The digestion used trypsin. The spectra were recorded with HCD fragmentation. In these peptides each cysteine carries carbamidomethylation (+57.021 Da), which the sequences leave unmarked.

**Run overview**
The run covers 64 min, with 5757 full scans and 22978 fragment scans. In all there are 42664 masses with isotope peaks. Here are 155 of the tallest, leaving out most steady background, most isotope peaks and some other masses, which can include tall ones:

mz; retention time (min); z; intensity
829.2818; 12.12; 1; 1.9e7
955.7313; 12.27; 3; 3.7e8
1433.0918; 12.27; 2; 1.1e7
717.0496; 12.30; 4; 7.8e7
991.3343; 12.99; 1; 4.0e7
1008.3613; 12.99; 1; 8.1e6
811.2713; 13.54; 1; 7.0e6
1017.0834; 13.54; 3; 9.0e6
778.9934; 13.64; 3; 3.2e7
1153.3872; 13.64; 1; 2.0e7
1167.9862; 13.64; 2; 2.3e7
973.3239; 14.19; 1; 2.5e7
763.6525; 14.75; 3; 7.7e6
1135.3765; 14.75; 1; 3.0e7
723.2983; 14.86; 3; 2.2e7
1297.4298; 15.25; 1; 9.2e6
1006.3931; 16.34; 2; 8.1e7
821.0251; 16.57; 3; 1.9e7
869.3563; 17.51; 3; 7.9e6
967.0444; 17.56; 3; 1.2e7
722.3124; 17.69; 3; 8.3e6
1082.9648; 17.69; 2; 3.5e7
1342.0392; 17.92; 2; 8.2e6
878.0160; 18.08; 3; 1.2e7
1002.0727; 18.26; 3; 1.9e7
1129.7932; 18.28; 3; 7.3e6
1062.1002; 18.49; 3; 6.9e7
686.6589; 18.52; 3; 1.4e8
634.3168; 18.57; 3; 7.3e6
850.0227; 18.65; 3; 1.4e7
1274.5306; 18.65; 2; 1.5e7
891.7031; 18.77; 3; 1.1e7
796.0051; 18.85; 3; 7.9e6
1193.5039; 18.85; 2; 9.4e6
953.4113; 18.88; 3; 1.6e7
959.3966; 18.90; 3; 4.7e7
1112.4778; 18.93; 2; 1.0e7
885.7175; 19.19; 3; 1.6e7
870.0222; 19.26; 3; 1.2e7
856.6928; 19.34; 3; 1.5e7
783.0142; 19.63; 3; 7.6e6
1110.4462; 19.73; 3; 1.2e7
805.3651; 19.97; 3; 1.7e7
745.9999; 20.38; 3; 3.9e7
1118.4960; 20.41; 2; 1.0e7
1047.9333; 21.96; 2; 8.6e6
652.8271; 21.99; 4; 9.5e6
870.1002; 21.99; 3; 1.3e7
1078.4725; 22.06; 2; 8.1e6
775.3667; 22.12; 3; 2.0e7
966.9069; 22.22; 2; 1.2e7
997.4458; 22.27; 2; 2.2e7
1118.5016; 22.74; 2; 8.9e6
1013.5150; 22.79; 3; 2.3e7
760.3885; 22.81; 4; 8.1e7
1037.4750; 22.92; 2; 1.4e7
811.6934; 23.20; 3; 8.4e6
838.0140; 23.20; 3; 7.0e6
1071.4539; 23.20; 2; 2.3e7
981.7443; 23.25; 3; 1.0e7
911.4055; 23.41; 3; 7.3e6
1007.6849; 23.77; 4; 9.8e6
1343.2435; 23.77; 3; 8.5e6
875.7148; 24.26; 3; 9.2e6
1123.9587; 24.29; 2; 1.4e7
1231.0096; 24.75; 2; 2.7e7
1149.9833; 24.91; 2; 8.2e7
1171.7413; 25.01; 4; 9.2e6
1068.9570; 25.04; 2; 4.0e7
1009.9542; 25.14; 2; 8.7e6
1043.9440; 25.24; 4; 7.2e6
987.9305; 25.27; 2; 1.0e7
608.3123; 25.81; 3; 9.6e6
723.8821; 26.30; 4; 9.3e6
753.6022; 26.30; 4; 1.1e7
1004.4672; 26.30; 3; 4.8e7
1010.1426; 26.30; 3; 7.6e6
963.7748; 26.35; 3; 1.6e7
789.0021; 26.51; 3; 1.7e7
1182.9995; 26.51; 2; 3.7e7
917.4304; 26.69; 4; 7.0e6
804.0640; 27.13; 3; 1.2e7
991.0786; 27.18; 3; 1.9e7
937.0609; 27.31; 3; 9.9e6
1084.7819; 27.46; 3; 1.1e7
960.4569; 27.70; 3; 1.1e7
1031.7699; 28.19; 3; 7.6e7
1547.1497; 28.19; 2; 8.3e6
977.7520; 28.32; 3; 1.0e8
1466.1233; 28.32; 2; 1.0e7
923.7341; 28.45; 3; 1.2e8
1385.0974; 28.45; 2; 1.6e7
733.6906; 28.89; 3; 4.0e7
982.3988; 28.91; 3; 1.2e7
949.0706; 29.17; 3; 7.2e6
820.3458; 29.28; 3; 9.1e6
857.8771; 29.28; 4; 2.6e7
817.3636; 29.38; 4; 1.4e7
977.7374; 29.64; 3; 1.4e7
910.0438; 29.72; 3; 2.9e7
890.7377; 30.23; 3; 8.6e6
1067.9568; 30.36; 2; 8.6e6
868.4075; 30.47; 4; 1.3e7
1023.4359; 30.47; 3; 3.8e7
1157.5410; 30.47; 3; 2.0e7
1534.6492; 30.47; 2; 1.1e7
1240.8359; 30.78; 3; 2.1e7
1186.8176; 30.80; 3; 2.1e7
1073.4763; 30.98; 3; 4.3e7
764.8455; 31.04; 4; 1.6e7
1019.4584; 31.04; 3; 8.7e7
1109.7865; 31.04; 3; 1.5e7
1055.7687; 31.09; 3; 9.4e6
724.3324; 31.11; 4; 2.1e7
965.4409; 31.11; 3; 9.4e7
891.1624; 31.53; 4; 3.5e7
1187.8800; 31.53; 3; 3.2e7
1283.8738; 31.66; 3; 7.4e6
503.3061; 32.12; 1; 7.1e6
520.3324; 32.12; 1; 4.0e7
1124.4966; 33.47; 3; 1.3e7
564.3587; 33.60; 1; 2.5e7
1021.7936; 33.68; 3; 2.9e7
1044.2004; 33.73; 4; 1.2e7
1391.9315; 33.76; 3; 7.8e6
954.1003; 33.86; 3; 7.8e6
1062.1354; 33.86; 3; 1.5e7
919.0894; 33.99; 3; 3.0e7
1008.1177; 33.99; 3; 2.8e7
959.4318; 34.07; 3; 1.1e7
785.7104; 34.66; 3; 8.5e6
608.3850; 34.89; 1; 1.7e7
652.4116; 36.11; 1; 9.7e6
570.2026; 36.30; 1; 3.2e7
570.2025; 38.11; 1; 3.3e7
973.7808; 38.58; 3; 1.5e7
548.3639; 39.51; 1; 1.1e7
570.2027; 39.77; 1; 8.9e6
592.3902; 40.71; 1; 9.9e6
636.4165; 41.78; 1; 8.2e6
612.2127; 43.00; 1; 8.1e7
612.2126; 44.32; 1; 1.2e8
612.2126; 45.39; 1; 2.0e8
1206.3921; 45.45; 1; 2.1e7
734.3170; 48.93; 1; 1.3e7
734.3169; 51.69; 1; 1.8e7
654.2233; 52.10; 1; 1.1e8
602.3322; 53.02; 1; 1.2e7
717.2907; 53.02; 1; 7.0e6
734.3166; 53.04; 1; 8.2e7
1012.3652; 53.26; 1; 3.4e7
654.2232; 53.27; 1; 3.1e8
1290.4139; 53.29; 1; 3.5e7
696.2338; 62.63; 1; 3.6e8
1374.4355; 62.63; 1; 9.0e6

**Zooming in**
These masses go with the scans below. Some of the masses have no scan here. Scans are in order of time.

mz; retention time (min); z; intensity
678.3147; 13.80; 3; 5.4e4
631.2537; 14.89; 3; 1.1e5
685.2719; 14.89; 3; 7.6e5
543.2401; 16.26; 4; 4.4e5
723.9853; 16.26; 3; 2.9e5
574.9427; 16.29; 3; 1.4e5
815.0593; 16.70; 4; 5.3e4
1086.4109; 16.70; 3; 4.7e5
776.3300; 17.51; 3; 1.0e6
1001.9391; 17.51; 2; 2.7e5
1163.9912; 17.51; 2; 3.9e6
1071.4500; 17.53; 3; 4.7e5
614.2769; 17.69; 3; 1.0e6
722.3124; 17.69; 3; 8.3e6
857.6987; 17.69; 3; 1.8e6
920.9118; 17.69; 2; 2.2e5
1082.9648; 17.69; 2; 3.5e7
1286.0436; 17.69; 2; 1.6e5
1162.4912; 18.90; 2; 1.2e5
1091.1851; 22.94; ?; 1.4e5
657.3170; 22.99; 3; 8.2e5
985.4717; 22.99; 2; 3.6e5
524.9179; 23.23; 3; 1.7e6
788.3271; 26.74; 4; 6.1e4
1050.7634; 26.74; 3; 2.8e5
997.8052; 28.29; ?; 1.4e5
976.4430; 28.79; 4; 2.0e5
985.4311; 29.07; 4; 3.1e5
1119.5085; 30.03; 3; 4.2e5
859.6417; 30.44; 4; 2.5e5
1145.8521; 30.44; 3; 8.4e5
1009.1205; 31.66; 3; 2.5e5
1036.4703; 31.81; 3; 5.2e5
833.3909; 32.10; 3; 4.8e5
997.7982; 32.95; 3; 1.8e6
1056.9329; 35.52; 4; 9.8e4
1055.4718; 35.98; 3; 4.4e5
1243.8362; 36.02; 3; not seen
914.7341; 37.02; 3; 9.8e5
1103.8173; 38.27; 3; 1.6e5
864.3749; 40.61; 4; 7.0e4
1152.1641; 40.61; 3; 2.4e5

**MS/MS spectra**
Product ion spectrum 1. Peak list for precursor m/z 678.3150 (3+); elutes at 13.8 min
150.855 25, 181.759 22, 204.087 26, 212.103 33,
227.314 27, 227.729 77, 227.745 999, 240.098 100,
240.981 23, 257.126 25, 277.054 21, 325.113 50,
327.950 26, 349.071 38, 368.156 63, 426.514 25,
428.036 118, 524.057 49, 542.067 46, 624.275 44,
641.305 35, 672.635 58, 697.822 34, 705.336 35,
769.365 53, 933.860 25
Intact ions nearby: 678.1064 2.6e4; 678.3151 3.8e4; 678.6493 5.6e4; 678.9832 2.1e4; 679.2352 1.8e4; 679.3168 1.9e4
Top hit: [Gln->pyro-Glu]-QQQQQQQQQQHQQSNR
Match probability: 90%
Interpreted peaks: 769.365 (y6) | 641.305 (y10++) | 705.336 (y11++) | 240.098 (b2) | 368.156 (b3) | 624.275 (b5) | 212.103 (a2) | 672.635 (precursor-NH3+++)

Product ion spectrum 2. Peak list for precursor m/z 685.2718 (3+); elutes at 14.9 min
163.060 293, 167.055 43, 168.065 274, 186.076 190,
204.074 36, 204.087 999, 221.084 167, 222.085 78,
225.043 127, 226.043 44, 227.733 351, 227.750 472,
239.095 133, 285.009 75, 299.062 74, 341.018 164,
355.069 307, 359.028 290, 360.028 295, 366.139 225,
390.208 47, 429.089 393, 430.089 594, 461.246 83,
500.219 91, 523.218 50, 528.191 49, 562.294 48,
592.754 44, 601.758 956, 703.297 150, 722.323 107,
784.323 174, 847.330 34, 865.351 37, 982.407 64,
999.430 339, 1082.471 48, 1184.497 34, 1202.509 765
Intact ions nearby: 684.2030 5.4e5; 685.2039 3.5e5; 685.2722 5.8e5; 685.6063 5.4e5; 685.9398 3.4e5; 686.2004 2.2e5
Top hit: YN[Glycan:HexNAc2Hex4]CTATNR
Match probability: 90%
Interpreted peaks: 390.208 (y3) | 461.246 (y4) | 562.294 (y5) | 722.323 (y6) | 168.065 (HexNAc-2H2O) | 186.076 (HexNAc-H2O) | 204.087 (HexNAc) | 366.139 (HexHexNAc) | 500.219 (Y0++) | 523.218 (Y3+++) | 528.191 (Hex2HexNAc) | 601.758 (Y1++) | 703.297 (Y2++) | 784.323 (Y3++) | 865.351 (Y4++) | 999.430 (Y0) | 1202.509 (Y1)

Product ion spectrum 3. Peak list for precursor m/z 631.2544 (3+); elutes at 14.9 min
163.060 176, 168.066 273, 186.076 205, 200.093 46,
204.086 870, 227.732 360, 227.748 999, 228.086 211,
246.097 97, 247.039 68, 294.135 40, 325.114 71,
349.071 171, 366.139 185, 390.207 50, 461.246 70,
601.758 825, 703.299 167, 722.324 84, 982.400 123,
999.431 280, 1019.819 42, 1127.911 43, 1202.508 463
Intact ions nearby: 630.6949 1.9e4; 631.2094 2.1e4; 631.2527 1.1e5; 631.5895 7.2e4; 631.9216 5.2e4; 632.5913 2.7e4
Top hit: YN[Glycan:HexNAc2Hex3]CTATNR
Match probability: 90%
Interpreted peaks: 390.207 (y3) | 461.246 (y4) | 722.324 (y6) | 168.066 (HexNAc-2H2O) | 186.076 (HexNAc-H2O) | 204.086 (HexNAc) | 366.139 (HexHexNAc) | 601.758 (Y1++) | 703.299 (Y2++) | 999.431 (Y0) | 1202.508 (Y1)

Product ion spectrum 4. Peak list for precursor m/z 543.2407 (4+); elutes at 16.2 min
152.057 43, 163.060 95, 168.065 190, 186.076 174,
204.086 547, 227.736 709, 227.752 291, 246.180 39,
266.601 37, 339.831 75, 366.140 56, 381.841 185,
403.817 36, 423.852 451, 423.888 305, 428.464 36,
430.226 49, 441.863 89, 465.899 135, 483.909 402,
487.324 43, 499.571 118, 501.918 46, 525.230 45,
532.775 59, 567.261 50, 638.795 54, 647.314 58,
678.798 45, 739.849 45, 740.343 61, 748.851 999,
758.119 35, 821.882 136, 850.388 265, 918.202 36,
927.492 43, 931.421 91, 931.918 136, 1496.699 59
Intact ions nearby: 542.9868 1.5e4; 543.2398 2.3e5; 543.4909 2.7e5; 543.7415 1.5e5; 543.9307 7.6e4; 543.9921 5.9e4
Top hit: DN[Glycan:HexNAc2Hex2Fuc1]HTHSDIQVK
Match probability: 90%
Interpreted peaks: 246.180 (y2) | 487.324 (y4) | 927.492 (y8) | 532.775 (y9++) | 168.065 (HexNAc-2H2O) | 186.076 (HexNAc-H2O) | 204.086 (HexNAc) | 366.140 (HexHexNAc) | 499.571 (Y1+++) | 567.261 (Y2+++) | 647.314 (Y0++) | 748.851 (Y1++) | 821.882 (Y1+Fuc++) | 850.388 (Y2++) | 931.421 (Y3++) | 1496.699 (Y1) | 931.918 (Y3++ M+1)

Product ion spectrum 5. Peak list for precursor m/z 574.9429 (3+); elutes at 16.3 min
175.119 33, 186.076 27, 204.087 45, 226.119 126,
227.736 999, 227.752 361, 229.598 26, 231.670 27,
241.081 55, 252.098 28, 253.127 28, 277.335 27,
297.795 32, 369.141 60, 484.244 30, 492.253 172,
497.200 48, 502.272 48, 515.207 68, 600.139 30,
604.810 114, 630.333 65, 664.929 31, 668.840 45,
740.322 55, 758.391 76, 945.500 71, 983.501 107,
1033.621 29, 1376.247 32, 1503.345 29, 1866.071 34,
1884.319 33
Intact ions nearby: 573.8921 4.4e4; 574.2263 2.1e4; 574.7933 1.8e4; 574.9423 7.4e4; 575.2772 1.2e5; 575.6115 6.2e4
Top hit: EEQQPQPQQQQAQR
Match probability: 99%
Interpreted peaks: 175.119 (y1) | 502.272 (y4) | 630.333 (y5) | 758.391 (y6) | 983.501 (y8) | 492.253 (y8++) | 604.810 (y10++) | 668.840 (y11++) | 515.207 (b4) | 740.322 (b6) | 241.081 (b2-H2O) | 369.141 (b3-H2O) | 497.200 (b4-H2O)

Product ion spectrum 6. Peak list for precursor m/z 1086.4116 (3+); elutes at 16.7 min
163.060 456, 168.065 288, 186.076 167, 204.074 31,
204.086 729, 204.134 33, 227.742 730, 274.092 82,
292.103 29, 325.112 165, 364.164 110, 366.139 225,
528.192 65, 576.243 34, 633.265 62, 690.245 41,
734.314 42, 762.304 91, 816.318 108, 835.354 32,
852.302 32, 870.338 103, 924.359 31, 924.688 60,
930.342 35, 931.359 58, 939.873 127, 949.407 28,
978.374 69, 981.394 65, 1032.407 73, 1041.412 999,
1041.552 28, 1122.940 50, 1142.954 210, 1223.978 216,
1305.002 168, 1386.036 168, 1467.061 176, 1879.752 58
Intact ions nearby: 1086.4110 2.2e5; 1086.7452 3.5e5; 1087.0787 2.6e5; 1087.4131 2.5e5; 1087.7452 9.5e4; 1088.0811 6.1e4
Top hit: LTCECEHNTTGPDCGK, glycosylated (about 1378 Da of glycan, composition uncertain)
Match probability: 90%
Interpreted peaks: 204.134 (y2) | 364.164 (y3) | 576.243 (y5) | 633.265 (y6) | 734.314 (y7) | 835.354 (y8) | 949.407 (y9) | 930.342 (b7) | 168.065 (HexNAc-2H2O) | 186.076 (HexNAc-H2O) | 204.086 (HexNAc) | 366.139 (HexHexNAc) | 528.192 (Hex2HexNAc) | 762.304 (Y2+++) | 816.318 (Y3+++) | 870.338 (Y4+++) | 924.359 (Y5+++) | 939.873 (Y0++) | 1041.412 (Y1++) | 1142.954 (Y2++) | 1223.978 (Y3++) | 1305.002 (Y4++) | 1386.036 (Y5++) | 924.688 (Y5+++ M+1)

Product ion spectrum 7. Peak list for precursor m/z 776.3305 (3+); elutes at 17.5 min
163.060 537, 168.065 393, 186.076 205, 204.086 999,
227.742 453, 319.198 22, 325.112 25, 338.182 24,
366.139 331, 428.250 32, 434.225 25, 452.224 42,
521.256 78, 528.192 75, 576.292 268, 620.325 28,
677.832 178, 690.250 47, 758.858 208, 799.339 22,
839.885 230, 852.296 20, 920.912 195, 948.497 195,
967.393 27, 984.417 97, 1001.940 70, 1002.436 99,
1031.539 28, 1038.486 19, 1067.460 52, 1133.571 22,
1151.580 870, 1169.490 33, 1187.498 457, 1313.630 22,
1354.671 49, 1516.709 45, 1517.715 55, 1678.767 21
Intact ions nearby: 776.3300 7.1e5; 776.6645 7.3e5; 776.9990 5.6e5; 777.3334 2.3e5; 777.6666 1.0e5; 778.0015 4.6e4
Top hit: ITN[Glycan:HexNAc2Hex6]VSDATK
Match probability: 90%
Interpreted peaks: 319.198 (y3) | 434.225 (y4) | 521.256 (y5) | 620.325 (y6) | 428.250 (b4) | 168.065 (HexNAc-2H2O) | 186.076 (HexNAc-H2O) | 204.086 (HexNAc) | 366.139 (HexHexNAc) | 452.224 (Y2+++) | 528.192 (Hex2HexNAc) | 576.292 (Y1++) | 677.832 (Y2++) | 758.858 (Y3++) | 839.885 (Y4++) | 920.912 (Y5++) | 948.497 (Y0) | 1151.580 (Y1) | 1516.709 (Y3) | 1678.767 (Y4) | 1517.715 (Y3 M+1)

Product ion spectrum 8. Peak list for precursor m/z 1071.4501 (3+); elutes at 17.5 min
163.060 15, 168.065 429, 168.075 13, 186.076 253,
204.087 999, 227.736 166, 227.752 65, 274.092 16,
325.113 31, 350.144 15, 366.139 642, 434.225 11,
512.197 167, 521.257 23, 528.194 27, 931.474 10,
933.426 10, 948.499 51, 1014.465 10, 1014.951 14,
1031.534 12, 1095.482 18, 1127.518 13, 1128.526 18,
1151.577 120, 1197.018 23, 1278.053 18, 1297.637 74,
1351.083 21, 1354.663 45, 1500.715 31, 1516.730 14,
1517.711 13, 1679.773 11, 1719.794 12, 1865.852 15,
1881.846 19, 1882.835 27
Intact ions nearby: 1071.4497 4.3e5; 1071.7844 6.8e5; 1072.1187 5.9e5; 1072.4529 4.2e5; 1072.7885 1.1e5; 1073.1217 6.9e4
Top hit: ITNVSDATK carrying about 2264 Da of N-glycan of unsettled composition
Match probability: 90%
Interpreted peaks: 434.225 (y4) | 521.257 (y5) | 168.065 (HexNAc-2H2O) | 186.076 (HexNAc-H2O) | 204.087 (HexNAc) | 366.139 (HexHexNAc) | 512.197 (HexHexNAcFuc) | 528.194 (Hex2HexNAc) | 948.499 (Y0) | 1151.577 (Y1) | 1297.637 (Y1+Fuc) | 1354.663 (Y2) | 1500.715 (Y2+Fuc) | 1516.730 (Y3)

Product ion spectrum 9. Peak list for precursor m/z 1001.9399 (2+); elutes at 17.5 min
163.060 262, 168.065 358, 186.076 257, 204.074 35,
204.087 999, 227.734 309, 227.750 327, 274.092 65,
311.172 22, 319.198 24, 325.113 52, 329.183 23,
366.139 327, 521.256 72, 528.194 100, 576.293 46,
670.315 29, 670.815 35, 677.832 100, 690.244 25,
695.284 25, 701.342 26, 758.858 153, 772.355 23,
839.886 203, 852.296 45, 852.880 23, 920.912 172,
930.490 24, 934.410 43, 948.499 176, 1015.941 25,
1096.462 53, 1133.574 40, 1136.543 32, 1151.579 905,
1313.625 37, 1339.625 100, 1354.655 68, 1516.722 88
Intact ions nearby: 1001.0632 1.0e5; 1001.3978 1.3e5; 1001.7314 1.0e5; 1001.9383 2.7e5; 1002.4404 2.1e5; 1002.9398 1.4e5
Top hit: ITNVSDATK with an N-glycan of about 1054 Da, composition not settled
Match probability: 90%
Interpreted peaks: 319.198 (y3) | 521.256 (y5) | 329.183 (b3) | 701.342 (b7) | 311.172 (b3-H2O) | 168.065 (HexNAc-2H2O) | 186.076 (HexNAc-H2O) | 204.087 (HexNAc) | 366.139 (HexHexNAc) | 528.194 (Hex2HexNAc) | 576.293 (Y1++) | 677.832 (Y2++) | 758.858 (Y3++) | 839.886 (Y4++) | 920.912 (Y5++) | 948.499 (Y0) | 1151.579 (Y1) | 1354.655 (Y2) | 1516.722 (Y3)

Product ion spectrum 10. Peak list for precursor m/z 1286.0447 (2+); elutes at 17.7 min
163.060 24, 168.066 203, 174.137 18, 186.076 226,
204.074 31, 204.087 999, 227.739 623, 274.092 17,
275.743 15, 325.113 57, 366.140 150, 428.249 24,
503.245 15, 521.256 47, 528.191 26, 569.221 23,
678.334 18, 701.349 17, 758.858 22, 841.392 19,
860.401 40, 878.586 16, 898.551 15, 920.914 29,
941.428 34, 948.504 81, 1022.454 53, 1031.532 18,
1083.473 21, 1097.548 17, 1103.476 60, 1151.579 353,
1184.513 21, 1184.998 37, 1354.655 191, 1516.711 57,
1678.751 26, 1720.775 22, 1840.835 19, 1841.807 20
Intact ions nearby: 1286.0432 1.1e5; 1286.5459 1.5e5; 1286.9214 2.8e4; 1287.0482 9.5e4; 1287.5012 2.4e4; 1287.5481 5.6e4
Top hit: ITN[Glycan:HexNAc4Hex5]VSDATK
Match probability: 90%
Interpreted peaks: 521.256 (y5) | 428.249 (b4) | 701.349 (b7) | 503.245 (y5-H2O) | 168.066 (HexNAc-2H2O) | 186.076 (HexNAc-H2O) | 204.087 (HexNAc) | 366.140 (HexHexNAc) | 528.191 (Hex2HexNAc) | 758.858 (Y3++) | 920.914 (Y5++) | 948.504 (Y0) | 1151.579 (Y1) | 1354.655 (Y2) | 1516.711 (Y3) | 1678.751 (Y4) | 1840.835 (Y5)

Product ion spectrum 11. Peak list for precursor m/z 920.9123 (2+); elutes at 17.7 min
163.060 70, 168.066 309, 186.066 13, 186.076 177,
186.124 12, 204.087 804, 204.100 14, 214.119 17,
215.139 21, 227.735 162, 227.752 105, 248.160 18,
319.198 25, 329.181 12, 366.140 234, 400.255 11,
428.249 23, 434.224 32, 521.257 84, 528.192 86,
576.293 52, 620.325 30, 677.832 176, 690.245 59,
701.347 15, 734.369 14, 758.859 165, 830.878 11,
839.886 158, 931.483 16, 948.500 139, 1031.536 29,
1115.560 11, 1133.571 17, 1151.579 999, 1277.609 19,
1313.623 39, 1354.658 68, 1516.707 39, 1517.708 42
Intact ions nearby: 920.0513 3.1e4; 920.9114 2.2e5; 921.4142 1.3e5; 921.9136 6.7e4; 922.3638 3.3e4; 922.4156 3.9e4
Top hit: ITN[Glycan:HexNAc2Hex3]VSDATK
Match probability: 90%
Interpreted peaks: 248.160 (y2) | 319.198 (y3) | 434.224 (y4) | 521.257 (y5) | 620.325 (y6) | 734.369 (y7) | 215.139 (b2) | 329.181 (b3) | 428.249 (b4) | 701.347 (b7) | 400.255 (a4) | 168.066 (HexNAc-2H2O) | 186.076 (HexNAc-H2O) | 204.087 (HexNAc) | 366.140 (HexHexNAc) | 528.192 (Hex2HexNAc) | 576.293 (Y1++) | 677.832 (Y2++) | 758.859 (Y3++) | 839.886 (Y4++) | 948.500 (Y0) | 1151.579 (Y1) | 1354.658 (Y2) | 1516.707 (Y3) | 186.124 (NV-CO internal) | 214.119 (NV internal) | 1517.708 (Y3 M+1)

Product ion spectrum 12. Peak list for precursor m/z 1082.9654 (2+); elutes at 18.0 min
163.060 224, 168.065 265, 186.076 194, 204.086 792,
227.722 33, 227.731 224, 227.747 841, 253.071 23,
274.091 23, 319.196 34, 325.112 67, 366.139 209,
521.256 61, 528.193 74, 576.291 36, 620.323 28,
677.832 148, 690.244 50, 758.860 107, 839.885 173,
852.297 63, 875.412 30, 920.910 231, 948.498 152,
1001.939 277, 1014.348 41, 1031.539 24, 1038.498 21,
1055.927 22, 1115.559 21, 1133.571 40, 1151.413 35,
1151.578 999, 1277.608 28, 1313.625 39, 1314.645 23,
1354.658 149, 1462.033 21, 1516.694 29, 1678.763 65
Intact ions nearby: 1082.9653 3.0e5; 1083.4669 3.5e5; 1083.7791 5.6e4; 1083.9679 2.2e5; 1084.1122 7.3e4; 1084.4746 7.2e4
Top hit: ITNVSDATK plus an N-glycan near 1216 Da; its composition is open
Match probability: 90%
Interpreted peaks: 319.196 (y3) | 521.256 (y5) | 620.323 (y6) | 168.065 (HexNAc-2H2O) | 186.076 (HexNAc-H2O) | 204.086 (HexNAc) | 366.139 (HexHexNAc) | 528.193 (Hex2HexNAc) | 576.291 (Y1++) | 677.832 (Y2++) | 758.860 (Y3++) | 839.885 (Y4++) | 920.910 (Y5++) | 948.498 (Y0) | 1151.578 (Y1) | 1354.658 (Y2) | 1516.694 (Y3) | 1678.763 (Y4)

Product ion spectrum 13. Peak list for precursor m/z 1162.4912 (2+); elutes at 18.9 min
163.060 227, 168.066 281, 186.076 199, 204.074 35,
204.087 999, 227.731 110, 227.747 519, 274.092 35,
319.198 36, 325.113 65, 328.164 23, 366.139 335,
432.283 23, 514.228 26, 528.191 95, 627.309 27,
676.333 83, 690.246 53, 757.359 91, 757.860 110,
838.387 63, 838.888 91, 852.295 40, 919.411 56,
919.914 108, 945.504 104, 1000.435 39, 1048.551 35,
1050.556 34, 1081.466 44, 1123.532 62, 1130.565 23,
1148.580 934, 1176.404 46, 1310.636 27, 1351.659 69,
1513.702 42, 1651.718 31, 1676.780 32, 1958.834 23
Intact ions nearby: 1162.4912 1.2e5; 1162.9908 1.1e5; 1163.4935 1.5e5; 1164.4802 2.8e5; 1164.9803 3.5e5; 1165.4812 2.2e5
Top hit: TEEQNSNTEFGSQDSRDSHR
Match probability: 60%
Interpreted peaks: 514.228 (y4) | 757.359 (y6)

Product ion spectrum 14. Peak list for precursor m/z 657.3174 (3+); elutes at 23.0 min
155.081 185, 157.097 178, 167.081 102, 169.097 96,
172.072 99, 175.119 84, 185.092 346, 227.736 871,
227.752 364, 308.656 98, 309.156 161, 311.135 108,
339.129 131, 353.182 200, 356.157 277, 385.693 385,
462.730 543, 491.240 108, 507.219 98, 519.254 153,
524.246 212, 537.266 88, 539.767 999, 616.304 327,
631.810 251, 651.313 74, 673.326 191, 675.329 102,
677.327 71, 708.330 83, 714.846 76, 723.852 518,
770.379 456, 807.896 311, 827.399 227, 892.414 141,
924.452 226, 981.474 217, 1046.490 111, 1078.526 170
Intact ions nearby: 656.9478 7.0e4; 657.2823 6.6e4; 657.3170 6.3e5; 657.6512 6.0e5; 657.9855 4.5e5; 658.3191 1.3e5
Top hit: GNPSPAPSPSPGPGPGPGASER
Match probability: 99%
Interpreted peaks: 175.119 (y1) | 519.254 (y5) | 616.304 (y6) | 308.656 (y6++) | 673.326 (y7) | 770.379 (y8) | 385.693 (y8++) | 827.399 (y9) | 924.452 (y10) | 462.730 (y10++) | 981.474 (y11) | 491.240 (y11++) | 1078.526 (y12) | 539.767 (y12++) | 631.810 (y14++) | 675.329 (y15++) | 723.852 (y16++) | 807.896 (y18++) | 172.072 (b2) | 356.157 (b4) | 524.246 (b6) | 708.330 (b8) | 892.414 (b10) | 1046.490 (b12) | 714.846 (y16-H2O++) | 339.129 (b4-NH3) | 507.219 (b6-NH3) | 651.313 (precursor-H2O+++) | 155.081 (PG internal) | 157.097 (PS-CO internal) | 167.081 (PS-H2O internal) | 169.097 (PA internal) | 185.092 (PS internal) | 309.156 (PGPG internal) | 353.182 (PSPA internal) | 537.266 (PSPAPS internal)

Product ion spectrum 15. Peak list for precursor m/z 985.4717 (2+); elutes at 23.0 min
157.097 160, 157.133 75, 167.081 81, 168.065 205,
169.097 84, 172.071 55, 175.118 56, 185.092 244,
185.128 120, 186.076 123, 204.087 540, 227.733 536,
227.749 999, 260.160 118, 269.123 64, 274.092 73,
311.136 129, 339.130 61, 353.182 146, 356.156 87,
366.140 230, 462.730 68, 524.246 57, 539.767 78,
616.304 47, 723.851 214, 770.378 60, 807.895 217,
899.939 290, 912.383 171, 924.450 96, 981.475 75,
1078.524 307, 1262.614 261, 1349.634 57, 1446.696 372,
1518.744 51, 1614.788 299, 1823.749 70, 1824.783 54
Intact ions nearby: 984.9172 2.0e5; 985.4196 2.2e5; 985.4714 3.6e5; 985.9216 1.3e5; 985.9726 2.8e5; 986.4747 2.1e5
Same neutral mass as scan 14, at another charge and at about the same time. The peaks in common include that scan's y6, y8, y10, y11, y12, y12++, y16++ and y18++.
Top hit: GNPSPAPSPSPGPGPGPGASER
Match probability: 99%
Interpreted peaks: 175.118 (y1) | 616.304 (y6) | 770.378 (y8) | 924.450 (y10) | 981.475 (y11) | 1078.524 (y12) | 539.767 (y12++) | 1262.614 (y14) | 1349.634 (y15) | 1446.696 (y16) | 723.851 (y16++) | 1614.788 (y18) | 807.895 (y18++) | 899.939 (y20++) | 172.071 (b2) | 269.123 (b3) | 356.156 (b4) | 524.246 (b6) | 339.130 (b4-NH3) | 353.182 (PSPA internal)

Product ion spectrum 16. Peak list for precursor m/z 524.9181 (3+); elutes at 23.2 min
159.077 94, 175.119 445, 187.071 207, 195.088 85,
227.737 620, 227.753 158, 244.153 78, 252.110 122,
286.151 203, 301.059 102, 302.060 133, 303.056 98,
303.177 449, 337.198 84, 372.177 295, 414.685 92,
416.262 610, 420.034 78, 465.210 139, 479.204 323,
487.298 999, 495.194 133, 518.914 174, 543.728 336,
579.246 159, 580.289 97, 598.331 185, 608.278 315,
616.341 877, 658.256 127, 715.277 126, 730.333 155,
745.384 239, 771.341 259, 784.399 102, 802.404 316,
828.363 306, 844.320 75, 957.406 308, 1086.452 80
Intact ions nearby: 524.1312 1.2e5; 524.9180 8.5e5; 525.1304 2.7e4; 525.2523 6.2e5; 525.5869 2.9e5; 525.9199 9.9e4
Top hit: IGGHGGEYGEEALQR
Match probability: 99%
Interpreted peaks: 175.119 (y1) | 303.177 (y2) | 416.262 (y3) | 487.298 (y4) | 244.153 (y4++) | 616.341 (y5) | 745.384 (y6) | 802.404 (y7) | 730.333 (y14++) | 608.278 (b7) | 771.341 (b8) | 828.363 (b9) | 414.685 (b9++) | 957.406 (b10) | 479.204 (b10++) | 1086.452 (b11) | 543.728 (b11++) | 579.246 (b12++) | 286.151 (y2-NH3) | 598.331 (y5-H2O) | 784.399 (y7-H2O) | 518.914 (precursor-H2O+++) | 159.077 (GE-CO internal) | 187.071 (GE internal) | 195.088 (GH internal) | 252.110 (GGH internal)

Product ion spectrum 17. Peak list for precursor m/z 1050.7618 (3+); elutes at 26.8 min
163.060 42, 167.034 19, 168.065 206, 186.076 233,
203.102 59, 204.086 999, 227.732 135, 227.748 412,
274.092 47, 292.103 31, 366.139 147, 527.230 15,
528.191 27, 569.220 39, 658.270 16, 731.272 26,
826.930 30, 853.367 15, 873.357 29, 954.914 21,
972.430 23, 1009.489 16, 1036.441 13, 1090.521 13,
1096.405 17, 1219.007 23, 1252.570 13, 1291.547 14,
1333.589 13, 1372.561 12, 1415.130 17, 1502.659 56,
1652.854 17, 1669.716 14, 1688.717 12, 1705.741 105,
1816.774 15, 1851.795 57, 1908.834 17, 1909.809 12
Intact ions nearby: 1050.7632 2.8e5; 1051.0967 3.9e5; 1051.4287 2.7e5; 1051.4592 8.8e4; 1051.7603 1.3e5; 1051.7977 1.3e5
Top hit: NTTDVVNTMCGYK carrying about 1648 Da of N-glycan of unsettled composition
Match probability: 90%
Interpreted peaks: 527.230 (y4) | 658.270 (y5) | 873.357 (y7) | 972.430 (y8) | 168.065 (HexNAc-2H2O) | 186.076 (HexNAc-H2O) | 204.086 (HexNAc) | 366.139 (HexHexNAc) | 528.191 (Hex2HexNAc) | 853.367 (Y1++) | 954.914 (Y2++) | 1502.659 (Y0) | 1705.741 (Y1) | 1851.795 (Y1+Fuc) | 1908.834 (Y2) | 203.102 (TT internal)

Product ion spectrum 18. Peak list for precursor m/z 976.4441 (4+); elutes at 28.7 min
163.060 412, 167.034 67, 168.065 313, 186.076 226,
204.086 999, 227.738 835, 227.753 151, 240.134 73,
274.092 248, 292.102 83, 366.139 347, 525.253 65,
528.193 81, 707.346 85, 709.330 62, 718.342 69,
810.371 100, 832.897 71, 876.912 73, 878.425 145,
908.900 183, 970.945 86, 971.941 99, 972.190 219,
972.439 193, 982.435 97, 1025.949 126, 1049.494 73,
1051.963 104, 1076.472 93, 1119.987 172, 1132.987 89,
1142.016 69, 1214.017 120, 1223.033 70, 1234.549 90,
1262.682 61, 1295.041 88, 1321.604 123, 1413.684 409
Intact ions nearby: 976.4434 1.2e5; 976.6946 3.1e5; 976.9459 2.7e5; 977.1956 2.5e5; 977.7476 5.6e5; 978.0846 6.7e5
Top hit: STHSGPAATPAAVSEATQSTSFPTCHPPQSGGSSSMATSK
Match probability: 90%
Interpreted peaks: 1321.604 (y14) | 908.900 (y18++) | 982.435 (y19++) | 1025.949 (y20++) | 1076.472 (y21++) | 1119.987 (y22++) | 1234.549 (y24++) | 709.330 (b8) | 810.371 (b9) | 1049.494 (b12) | 525.253 (b12++) | 718.342 (b16++) | 832.897 (b18++) | 971.941 (precursor-H2O++++) | 972.190 (precursor-NH3++++) | 240.134 (PAA internal) | 972.439 (precursor-NH3++++ M+1)

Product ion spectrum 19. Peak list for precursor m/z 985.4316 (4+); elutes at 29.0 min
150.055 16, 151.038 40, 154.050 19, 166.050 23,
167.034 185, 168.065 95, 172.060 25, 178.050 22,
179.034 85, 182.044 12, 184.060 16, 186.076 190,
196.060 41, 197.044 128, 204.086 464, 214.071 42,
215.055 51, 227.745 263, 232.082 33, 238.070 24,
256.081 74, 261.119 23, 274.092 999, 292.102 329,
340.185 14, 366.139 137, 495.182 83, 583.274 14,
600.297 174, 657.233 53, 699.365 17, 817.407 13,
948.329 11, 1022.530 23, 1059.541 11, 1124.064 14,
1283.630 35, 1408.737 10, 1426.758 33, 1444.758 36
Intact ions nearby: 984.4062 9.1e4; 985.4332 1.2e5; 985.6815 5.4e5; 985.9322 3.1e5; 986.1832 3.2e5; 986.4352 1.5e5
Top hit: not identified

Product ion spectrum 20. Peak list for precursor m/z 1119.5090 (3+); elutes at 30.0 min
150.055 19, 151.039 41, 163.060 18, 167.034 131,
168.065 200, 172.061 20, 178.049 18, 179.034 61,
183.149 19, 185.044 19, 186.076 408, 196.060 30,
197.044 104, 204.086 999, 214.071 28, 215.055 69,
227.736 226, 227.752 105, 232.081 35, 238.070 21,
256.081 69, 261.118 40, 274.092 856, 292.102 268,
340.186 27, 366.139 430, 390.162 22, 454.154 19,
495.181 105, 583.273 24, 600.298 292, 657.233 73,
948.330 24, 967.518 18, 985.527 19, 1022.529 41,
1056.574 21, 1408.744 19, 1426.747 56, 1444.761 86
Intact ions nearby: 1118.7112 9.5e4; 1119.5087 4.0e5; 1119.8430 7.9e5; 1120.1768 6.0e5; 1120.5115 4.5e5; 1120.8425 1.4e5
Top hit: no confident match

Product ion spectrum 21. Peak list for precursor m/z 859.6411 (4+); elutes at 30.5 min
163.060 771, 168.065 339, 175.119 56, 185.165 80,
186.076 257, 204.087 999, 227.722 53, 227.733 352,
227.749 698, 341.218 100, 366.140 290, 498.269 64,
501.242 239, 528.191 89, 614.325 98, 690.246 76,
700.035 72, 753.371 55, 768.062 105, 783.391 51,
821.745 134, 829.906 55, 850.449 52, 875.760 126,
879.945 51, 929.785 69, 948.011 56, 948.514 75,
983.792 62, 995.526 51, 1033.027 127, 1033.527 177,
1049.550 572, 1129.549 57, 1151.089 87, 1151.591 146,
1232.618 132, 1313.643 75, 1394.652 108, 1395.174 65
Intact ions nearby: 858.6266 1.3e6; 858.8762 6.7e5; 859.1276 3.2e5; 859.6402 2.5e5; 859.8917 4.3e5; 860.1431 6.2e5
Top hit: LVQVGIYN[Glycan:HexNAc2Hex7]GTHVIPNDR
Match probability: 90%
Interpreted peaks: 175.119 (y1) | 501.242 (y4) | 614.325 (y5) | 850.449 (y7) | 341.218 (b3) | 185.165 (a2) | 168.065 (HexNAc-2H2O) | 186.076 (HexNAc-H2O) | 204.087 (HexNAc) | 366.140 (HexHexNAc) | 528.191 (Hex2HexNAc) | 700.035 (Y1+++) | 821.745 (Y3+++) | 875.760 (Y4+++) | 929.785 (Y5+++) | 948.011 (Y0++) | 1049.550 (Y1++) | 1151.089 (Y2++) | 948.514 (Y0++ M+1) | 1151.591 (Y2++ M+1)

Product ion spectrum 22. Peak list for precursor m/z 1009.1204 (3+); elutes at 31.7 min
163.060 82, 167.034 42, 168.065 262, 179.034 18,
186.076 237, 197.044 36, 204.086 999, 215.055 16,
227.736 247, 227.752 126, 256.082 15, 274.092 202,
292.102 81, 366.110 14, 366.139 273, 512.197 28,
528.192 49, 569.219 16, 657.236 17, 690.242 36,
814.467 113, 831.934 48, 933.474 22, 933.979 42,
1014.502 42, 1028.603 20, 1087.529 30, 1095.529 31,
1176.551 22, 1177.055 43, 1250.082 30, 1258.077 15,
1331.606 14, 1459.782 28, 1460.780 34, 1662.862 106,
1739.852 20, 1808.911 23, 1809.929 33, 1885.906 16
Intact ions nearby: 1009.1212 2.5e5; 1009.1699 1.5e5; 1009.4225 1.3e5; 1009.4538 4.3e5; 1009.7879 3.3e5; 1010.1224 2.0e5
Top hit: not identified

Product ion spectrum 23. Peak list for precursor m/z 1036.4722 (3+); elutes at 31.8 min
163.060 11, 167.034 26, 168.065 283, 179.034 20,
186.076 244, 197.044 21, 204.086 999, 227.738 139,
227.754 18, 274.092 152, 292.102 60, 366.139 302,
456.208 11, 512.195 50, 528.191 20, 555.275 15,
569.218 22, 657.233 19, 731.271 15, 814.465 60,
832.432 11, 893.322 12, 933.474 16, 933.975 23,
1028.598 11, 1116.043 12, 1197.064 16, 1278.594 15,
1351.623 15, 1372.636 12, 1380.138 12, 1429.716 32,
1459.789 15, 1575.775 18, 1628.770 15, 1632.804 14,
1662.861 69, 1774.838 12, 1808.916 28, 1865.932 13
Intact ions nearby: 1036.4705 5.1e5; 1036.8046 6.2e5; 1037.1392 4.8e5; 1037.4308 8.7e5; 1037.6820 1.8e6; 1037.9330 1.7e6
Top hit: unassigned

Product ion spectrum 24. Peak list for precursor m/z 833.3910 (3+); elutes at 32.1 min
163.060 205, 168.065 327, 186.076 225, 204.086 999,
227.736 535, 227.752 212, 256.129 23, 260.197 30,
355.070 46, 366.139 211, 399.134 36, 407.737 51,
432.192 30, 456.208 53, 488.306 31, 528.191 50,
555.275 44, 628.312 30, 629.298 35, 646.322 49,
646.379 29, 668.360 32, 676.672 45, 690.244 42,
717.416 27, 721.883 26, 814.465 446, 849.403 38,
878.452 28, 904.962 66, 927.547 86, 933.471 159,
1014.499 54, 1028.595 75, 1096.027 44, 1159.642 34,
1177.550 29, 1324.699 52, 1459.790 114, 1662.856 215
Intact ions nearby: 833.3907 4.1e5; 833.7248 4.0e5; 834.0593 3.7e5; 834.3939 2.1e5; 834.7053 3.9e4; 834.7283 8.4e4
Top hit: VSN[Glycan:HexNAc2Hex3Fuc1]MTLPASAEVLK
Match probability: 90%
Interpreted peaks: 260.197 (y2) | 488.306 (y4) | 646.379 (y6) | 717.416 (y7) | 814.465 (y8) | 407.737 (y8++) | 927.547 (y9) | 1028.595 (y10) | 1159.642 (y11) | 432.192 (b4) | 646.322 (b6) | 628.312 (b6-H2O) | 629.298 (b6-NH3) | 168.065 (HexNAc-2H2O) | 186.076 (HexNAc-H2O) | 204.086 (HexNAc) | 366.139 (HexHexNAc) | 528.191 (Hex2HexNAc) | 676.672 (Y3+++) | 904.962 (Y1+Fuc++) | 933.471 (Y2++) | 1014.499 (Y3++) | 1459.790 (Y0) | 1662.856 (Y1) | 256.129 (PAS internal) | 456.208 (PASAE internal) | 555.275 (PASAEV internal)

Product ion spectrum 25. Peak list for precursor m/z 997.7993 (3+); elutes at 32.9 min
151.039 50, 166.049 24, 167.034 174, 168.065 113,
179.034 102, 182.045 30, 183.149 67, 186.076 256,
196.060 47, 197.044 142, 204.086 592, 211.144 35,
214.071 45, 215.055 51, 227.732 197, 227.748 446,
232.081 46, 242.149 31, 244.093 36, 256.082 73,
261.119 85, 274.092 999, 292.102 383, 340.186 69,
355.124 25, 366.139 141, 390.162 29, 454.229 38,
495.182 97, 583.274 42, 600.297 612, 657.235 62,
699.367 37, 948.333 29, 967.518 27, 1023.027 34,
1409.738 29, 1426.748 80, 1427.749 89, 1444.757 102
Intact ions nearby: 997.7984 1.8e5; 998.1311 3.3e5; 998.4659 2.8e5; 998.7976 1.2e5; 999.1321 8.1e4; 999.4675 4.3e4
Top hit: unassigned

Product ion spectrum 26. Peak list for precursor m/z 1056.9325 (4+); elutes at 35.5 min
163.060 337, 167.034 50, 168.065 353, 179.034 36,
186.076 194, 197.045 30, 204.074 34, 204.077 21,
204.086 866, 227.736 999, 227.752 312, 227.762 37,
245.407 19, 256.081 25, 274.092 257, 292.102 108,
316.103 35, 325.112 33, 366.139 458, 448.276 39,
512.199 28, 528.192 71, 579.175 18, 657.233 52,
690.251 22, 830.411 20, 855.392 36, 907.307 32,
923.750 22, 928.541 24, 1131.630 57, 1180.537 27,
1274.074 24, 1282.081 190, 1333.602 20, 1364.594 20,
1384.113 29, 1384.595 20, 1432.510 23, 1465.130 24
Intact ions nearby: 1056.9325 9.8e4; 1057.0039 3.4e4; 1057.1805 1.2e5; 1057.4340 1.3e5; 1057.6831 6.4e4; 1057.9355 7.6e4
Top hit: not identified

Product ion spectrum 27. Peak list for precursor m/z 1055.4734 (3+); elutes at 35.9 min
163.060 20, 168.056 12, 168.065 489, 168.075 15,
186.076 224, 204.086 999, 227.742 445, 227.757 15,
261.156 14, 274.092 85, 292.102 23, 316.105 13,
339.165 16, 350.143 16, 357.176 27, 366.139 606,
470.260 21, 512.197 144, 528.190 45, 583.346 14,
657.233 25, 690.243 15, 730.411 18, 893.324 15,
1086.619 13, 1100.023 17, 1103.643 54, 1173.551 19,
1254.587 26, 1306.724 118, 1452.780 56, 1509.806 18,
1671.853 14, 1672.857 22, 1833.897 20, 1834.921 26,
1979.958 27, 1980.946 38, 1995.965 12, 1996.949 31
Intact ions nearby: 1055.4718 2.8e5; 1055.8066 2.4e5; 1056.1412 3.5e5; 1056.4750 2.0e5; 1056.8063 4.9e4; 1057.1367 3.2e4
Top hit: ELNILFLN[Glycan:HexNAc4Hex5Fuc1NeuAc1]K selected as M+1
Match probability: 90%
Interpreted peaks: 261.156 (y2) | 357.176 (b3) | 470.260 (b4) | 583.346 (b5) | 730.411 (b6) | 339.165 (b3-H2O) | 168.065 (HexNAc-2H2O) | 186.076 (HexNAc-H2O) | 204.086 (HexNAc) | 274.092 (NeuAc-H2O) | 292.102 (NeuAc) | 366.139 (HexHexNAc) | 512.197 (HexHexNAcFuc) | 528.190 (Hex2HexNAc) | 657.233 (HexHexNAcNeuAc) | 1103.643 (Y0) | 1306.724 (Y1) | 1452.780 (Y1+Fuc) | 1509.806 (Y2) | 1671.853 (Y3) | 1833.897 (Y4) | 1995.965 (Y5) | 1672.857 (Y3 M+1)

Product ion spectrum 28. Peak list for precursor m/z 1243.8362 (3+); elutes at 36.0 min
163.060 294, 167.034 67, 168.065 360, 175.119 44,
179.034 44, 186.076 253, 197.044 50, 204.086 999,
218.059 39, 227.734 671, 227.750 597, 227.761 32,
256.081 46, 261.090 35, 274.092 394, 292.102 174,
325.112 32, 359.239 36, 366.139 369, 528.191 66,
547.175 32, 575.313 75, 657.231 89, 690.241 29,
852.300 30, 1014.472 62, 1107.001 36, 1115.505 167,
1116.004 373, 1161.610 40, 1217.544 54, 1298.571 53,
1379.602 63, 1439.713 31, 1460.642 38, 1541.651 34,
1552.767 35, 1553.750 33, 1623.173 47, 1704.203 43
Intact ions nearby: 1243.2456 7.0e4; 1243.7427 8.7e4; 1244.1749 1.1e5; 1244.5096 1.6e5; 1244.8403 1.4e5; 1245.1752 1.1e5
Top hit: no peptide assigned

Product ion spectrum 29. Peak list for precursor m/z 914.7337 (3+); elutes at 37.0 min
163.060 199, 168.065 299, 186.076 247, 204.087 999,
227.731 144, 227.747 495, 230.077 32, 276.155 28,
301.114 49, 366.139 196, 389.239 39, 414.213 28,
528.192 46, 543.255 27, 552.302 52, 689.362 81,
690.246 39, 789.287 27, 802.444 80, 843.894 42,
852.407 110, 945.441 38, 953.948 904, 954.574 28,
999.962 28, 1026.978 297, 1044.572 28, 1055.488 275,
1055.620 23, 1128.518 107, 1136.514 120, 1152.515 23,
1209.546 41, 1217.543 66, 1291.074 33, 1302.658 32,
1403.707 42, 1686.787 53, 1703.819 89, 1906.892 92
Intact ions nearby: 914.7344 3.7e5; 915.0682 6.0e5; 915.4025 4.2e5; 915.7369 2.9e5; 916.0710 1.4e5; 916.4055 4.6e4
Top hit: DN[Glycan:HexNAc2Hex3Fuc1]ATEEEILHYLEK
Match probability: 90%
Interpreted peaks: 276.155 (y2) | 389.239 (y3) | 552.302 (y4) | 689.362 (y5) | 802.444 (y6) | 1044.572 (y8) | 1302.658 (y10) | 1403.707 (y11) | 230.077 (b2) | 301.114 (b3) | 789.287 (b7) | 1152.515 (b10) | 168.065 (HexNAc-2H2O) | 186.076 (HexNAc-H2O) | 204.087 (HexNAc) | 366.139 (HexHexNAc) | 528.192 (Hex2HexNAc) | 852.407 (Y0++) | 953.948 (Y1++) | 1026.978 (Y1+Fuc++) | 1055.488 (Y2++) | 1128.518 (Y2+Fuc++) | 1136.514 (Y3++) | 1217.543 (Y4++) | 1703.819 (Y0) | 1906.892 (Y1) | 414.213 (LHY internal) | 543.255 (HYLE internal)

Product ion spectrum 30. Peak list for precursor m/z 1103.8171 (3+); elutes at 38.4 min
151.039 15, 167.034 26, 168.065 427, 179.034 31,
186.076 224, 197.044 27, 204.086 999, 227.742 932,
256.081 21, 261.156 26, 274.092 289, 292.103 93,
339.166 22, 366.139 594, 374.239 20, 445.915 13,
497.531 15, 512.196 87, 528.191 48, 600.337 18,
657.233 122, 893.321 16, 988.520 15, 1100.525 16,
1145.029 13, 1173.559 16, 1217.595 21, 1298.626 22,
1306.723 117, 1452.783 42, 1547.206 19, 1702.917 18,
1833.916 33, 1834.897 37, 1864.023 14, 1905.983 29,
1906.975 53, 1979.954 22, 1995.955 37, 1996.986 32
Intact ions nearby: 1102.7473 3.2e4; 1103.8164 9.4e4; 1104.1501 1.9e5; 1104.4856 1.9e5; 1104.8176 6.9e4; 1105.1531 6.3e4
Top hit: ELNILFLNK with an N-glycan of about 2206 Da, composition not settled
Match probability: 90%
Interpreted peaks: 261.156 (y2) | 374.239 (y3) | 339.166 (b3-H2O) | 168.065 (HexNAc-2H2O) | 186.076 (HexNAc-H2O) | 204.086 (HexNAc) | 274.092 (NeuAc-H2O) | 292.103 (NeuAc) | 366.139 (HexHexNAc) | 512.196 (HexHexNAcFuc) | 528.191 (Hex2HexNAc) | 657.233 (HexHexNAcNeuAc) | 1306.723 (Y1) | 1452.783 (Y1+Fuc) | 1833.916 (Y4) | 1995.955 (Y5)

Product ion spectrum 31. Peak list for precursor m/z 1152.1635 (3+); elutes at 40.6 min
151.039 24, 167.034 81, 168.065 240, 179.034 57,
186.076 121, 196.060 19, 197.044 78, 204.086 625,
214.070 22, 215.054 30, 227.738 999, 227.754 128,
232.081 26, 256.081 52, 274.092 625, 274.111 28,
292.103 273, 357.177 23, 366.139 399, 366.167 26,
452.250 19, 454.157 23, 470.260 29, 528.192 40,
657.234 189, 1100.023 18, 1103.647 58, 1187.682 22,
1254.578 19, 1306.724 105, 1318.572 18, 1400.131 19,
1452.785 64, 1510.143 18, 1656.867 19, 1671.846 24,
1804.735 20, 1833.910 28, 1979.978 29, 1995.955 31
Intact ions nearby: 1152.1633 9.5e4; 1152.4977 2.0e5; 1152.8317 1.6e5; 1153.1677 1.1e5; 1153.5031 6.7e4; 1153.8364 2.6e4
Top hit: ELNILFLN[Glycan:HexNAc4Hex5Fuc1NeuAc2]K
Match probability: 90%
Interpreted peaks: 357.177 (b3) | 470.260 (b4) | 452.250 (b4-H2O) | 168.065 (HexNAc-2H2O) | 186.076 (HexNAc-H2O) | 204.086 (HexNAc) | 274.092 (NeuAc-H2O) | 292.103 (NeuAc) | 366.139 (HexHexNAc) | 528.192 (Hex2HexNAc) | 657.234 (HexHexNAcNeuAc) | 1103.647 (Y0) | 1306.724 (Y1) | 1452.785 (Y1+Fuc) | 1671.846 (Y3) | 1833.910 (Y4) | 1995.955 (Y5)

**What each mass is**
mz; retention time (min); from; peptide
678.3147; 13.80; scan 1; [Gln->pyro-Glu]-QQQQQQQQQQHQQSNR
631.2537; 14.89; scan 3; YN[Glycan:HexNAc2Hex3]CTATNR
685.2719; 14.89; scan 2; YN[Glycan:HexNAc2Hex4]CTATNR
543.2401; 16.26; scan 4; DN[Glycan:HexNAc2Hex2Fuc1]HTHSDIQVK
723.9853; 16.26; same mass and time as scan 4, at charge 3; DN[Glycan:HexNAc2Hex2Fuc1]HTHSDIQVK
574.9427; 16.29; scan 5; EEQQPQPQQQQAQR
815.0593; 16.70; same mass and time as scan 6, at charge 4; LTCECEHNTTGPDCGK with an N-glycan of about 1378 Da, composition not settled
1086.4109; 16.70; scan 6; LTCECEHNTTGPDCGK, glycosylated (about 1378 Da of glycan, composition uncertain)
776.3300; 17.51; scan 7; ITN[Glycan:HexNAc2Hex6]VSDATK
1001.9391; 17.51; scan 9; ITNVSDATK plus an N-glycan near 1054 Da; its composition is open
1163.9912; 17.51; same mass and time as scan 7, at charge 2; ITN[Glycan:HexNAc2Hex6]VSDATK
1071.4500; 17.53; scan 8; ITNVSDATK with an N-glycan of about 2264 Da, composition not settled
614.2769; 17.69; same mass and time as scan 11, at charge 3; ITN[Glycan:HexNAc2Hex3]VSDATK
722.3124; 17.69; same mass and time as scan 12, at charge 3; ITNVSDATK plus an N-glycan near 1216 Da; its composition is open
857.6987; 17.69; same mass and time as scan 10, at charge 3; ITN[Glycan:HexNAc4Hex5]VSDATK
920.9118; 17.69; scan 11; ITN[Glycan:HexNAc2Hex3]VSDATK
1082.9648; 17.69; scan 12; ITNVSDATK with an N-glycan of about 1216 Da, composition not settled
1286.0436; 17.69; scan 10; ITN[Glycan:HexNAc4Hex5]VSDATK
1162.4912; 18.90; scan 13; TEEQNSNTEFGSQDSRDSHR (uncertain)
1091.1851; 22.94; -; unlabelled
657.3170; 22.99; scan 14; GNPSPAPSPSPGPGPGPGASER
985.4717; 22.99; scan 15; GNPSPAPSPSPGPGPGPGASER
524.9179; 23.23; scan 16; IGGHGGEYGEEALQR
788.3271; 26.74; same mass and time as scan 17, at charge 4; NTTDVVNTMCGYK, glycosylated (about 1648 Da of glycan, composition uncertain)
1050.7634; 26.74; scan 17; NTTDVVNTMCGYK, glycosylated (about 1648 Da of glycan, composition uncertain)
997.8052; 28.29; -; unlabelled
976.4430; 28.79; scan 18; STHSGPAATPAAVSEATQSTSFPTCHPPQSGGSSSMATSK
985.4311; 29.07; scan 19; unlabelled
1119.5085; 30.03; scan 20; unlabelled
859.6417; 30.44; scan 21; LVQVGIYN[Glycan:HexNAc2Hex7]GTHVIPNDR
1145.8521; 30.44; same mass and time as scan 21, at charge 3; LVQVGIYN[Glycan:HexNAc2Hex7]GTHVIPNDR
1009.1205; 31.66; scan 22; unlabelled
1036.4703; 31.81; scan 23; unlabelled
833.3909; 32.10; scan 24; VSN[Glycan:HexNAc2Hex3Fuc1]MTLPASAEVLK
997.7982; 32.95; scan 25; unlabelled
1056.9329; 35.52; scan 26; unlabelled
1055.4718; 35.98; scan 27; ELNILFLN[Glycan:HexNAc4Hex5Fuc1NeuAc1]K selected as M+1
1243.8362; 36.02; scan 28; unlabelled
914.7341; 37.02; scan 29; DN[Glycan:HexNAc2Hex3Fuc1]ATEEEILHYLEK
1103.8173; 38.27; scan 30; ELNILFLNK, glycosylated (about 2206 Da of glycan, composition uncertain)
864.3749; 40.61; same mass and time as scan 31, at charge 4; ELNILFLN[Glycan:HexNAc4Hex5Fuc1NeuAc2]K
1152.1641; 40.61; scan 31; ELNILFLN[Glycan:HexNAc4Hex5Fuc1NeuAc2]K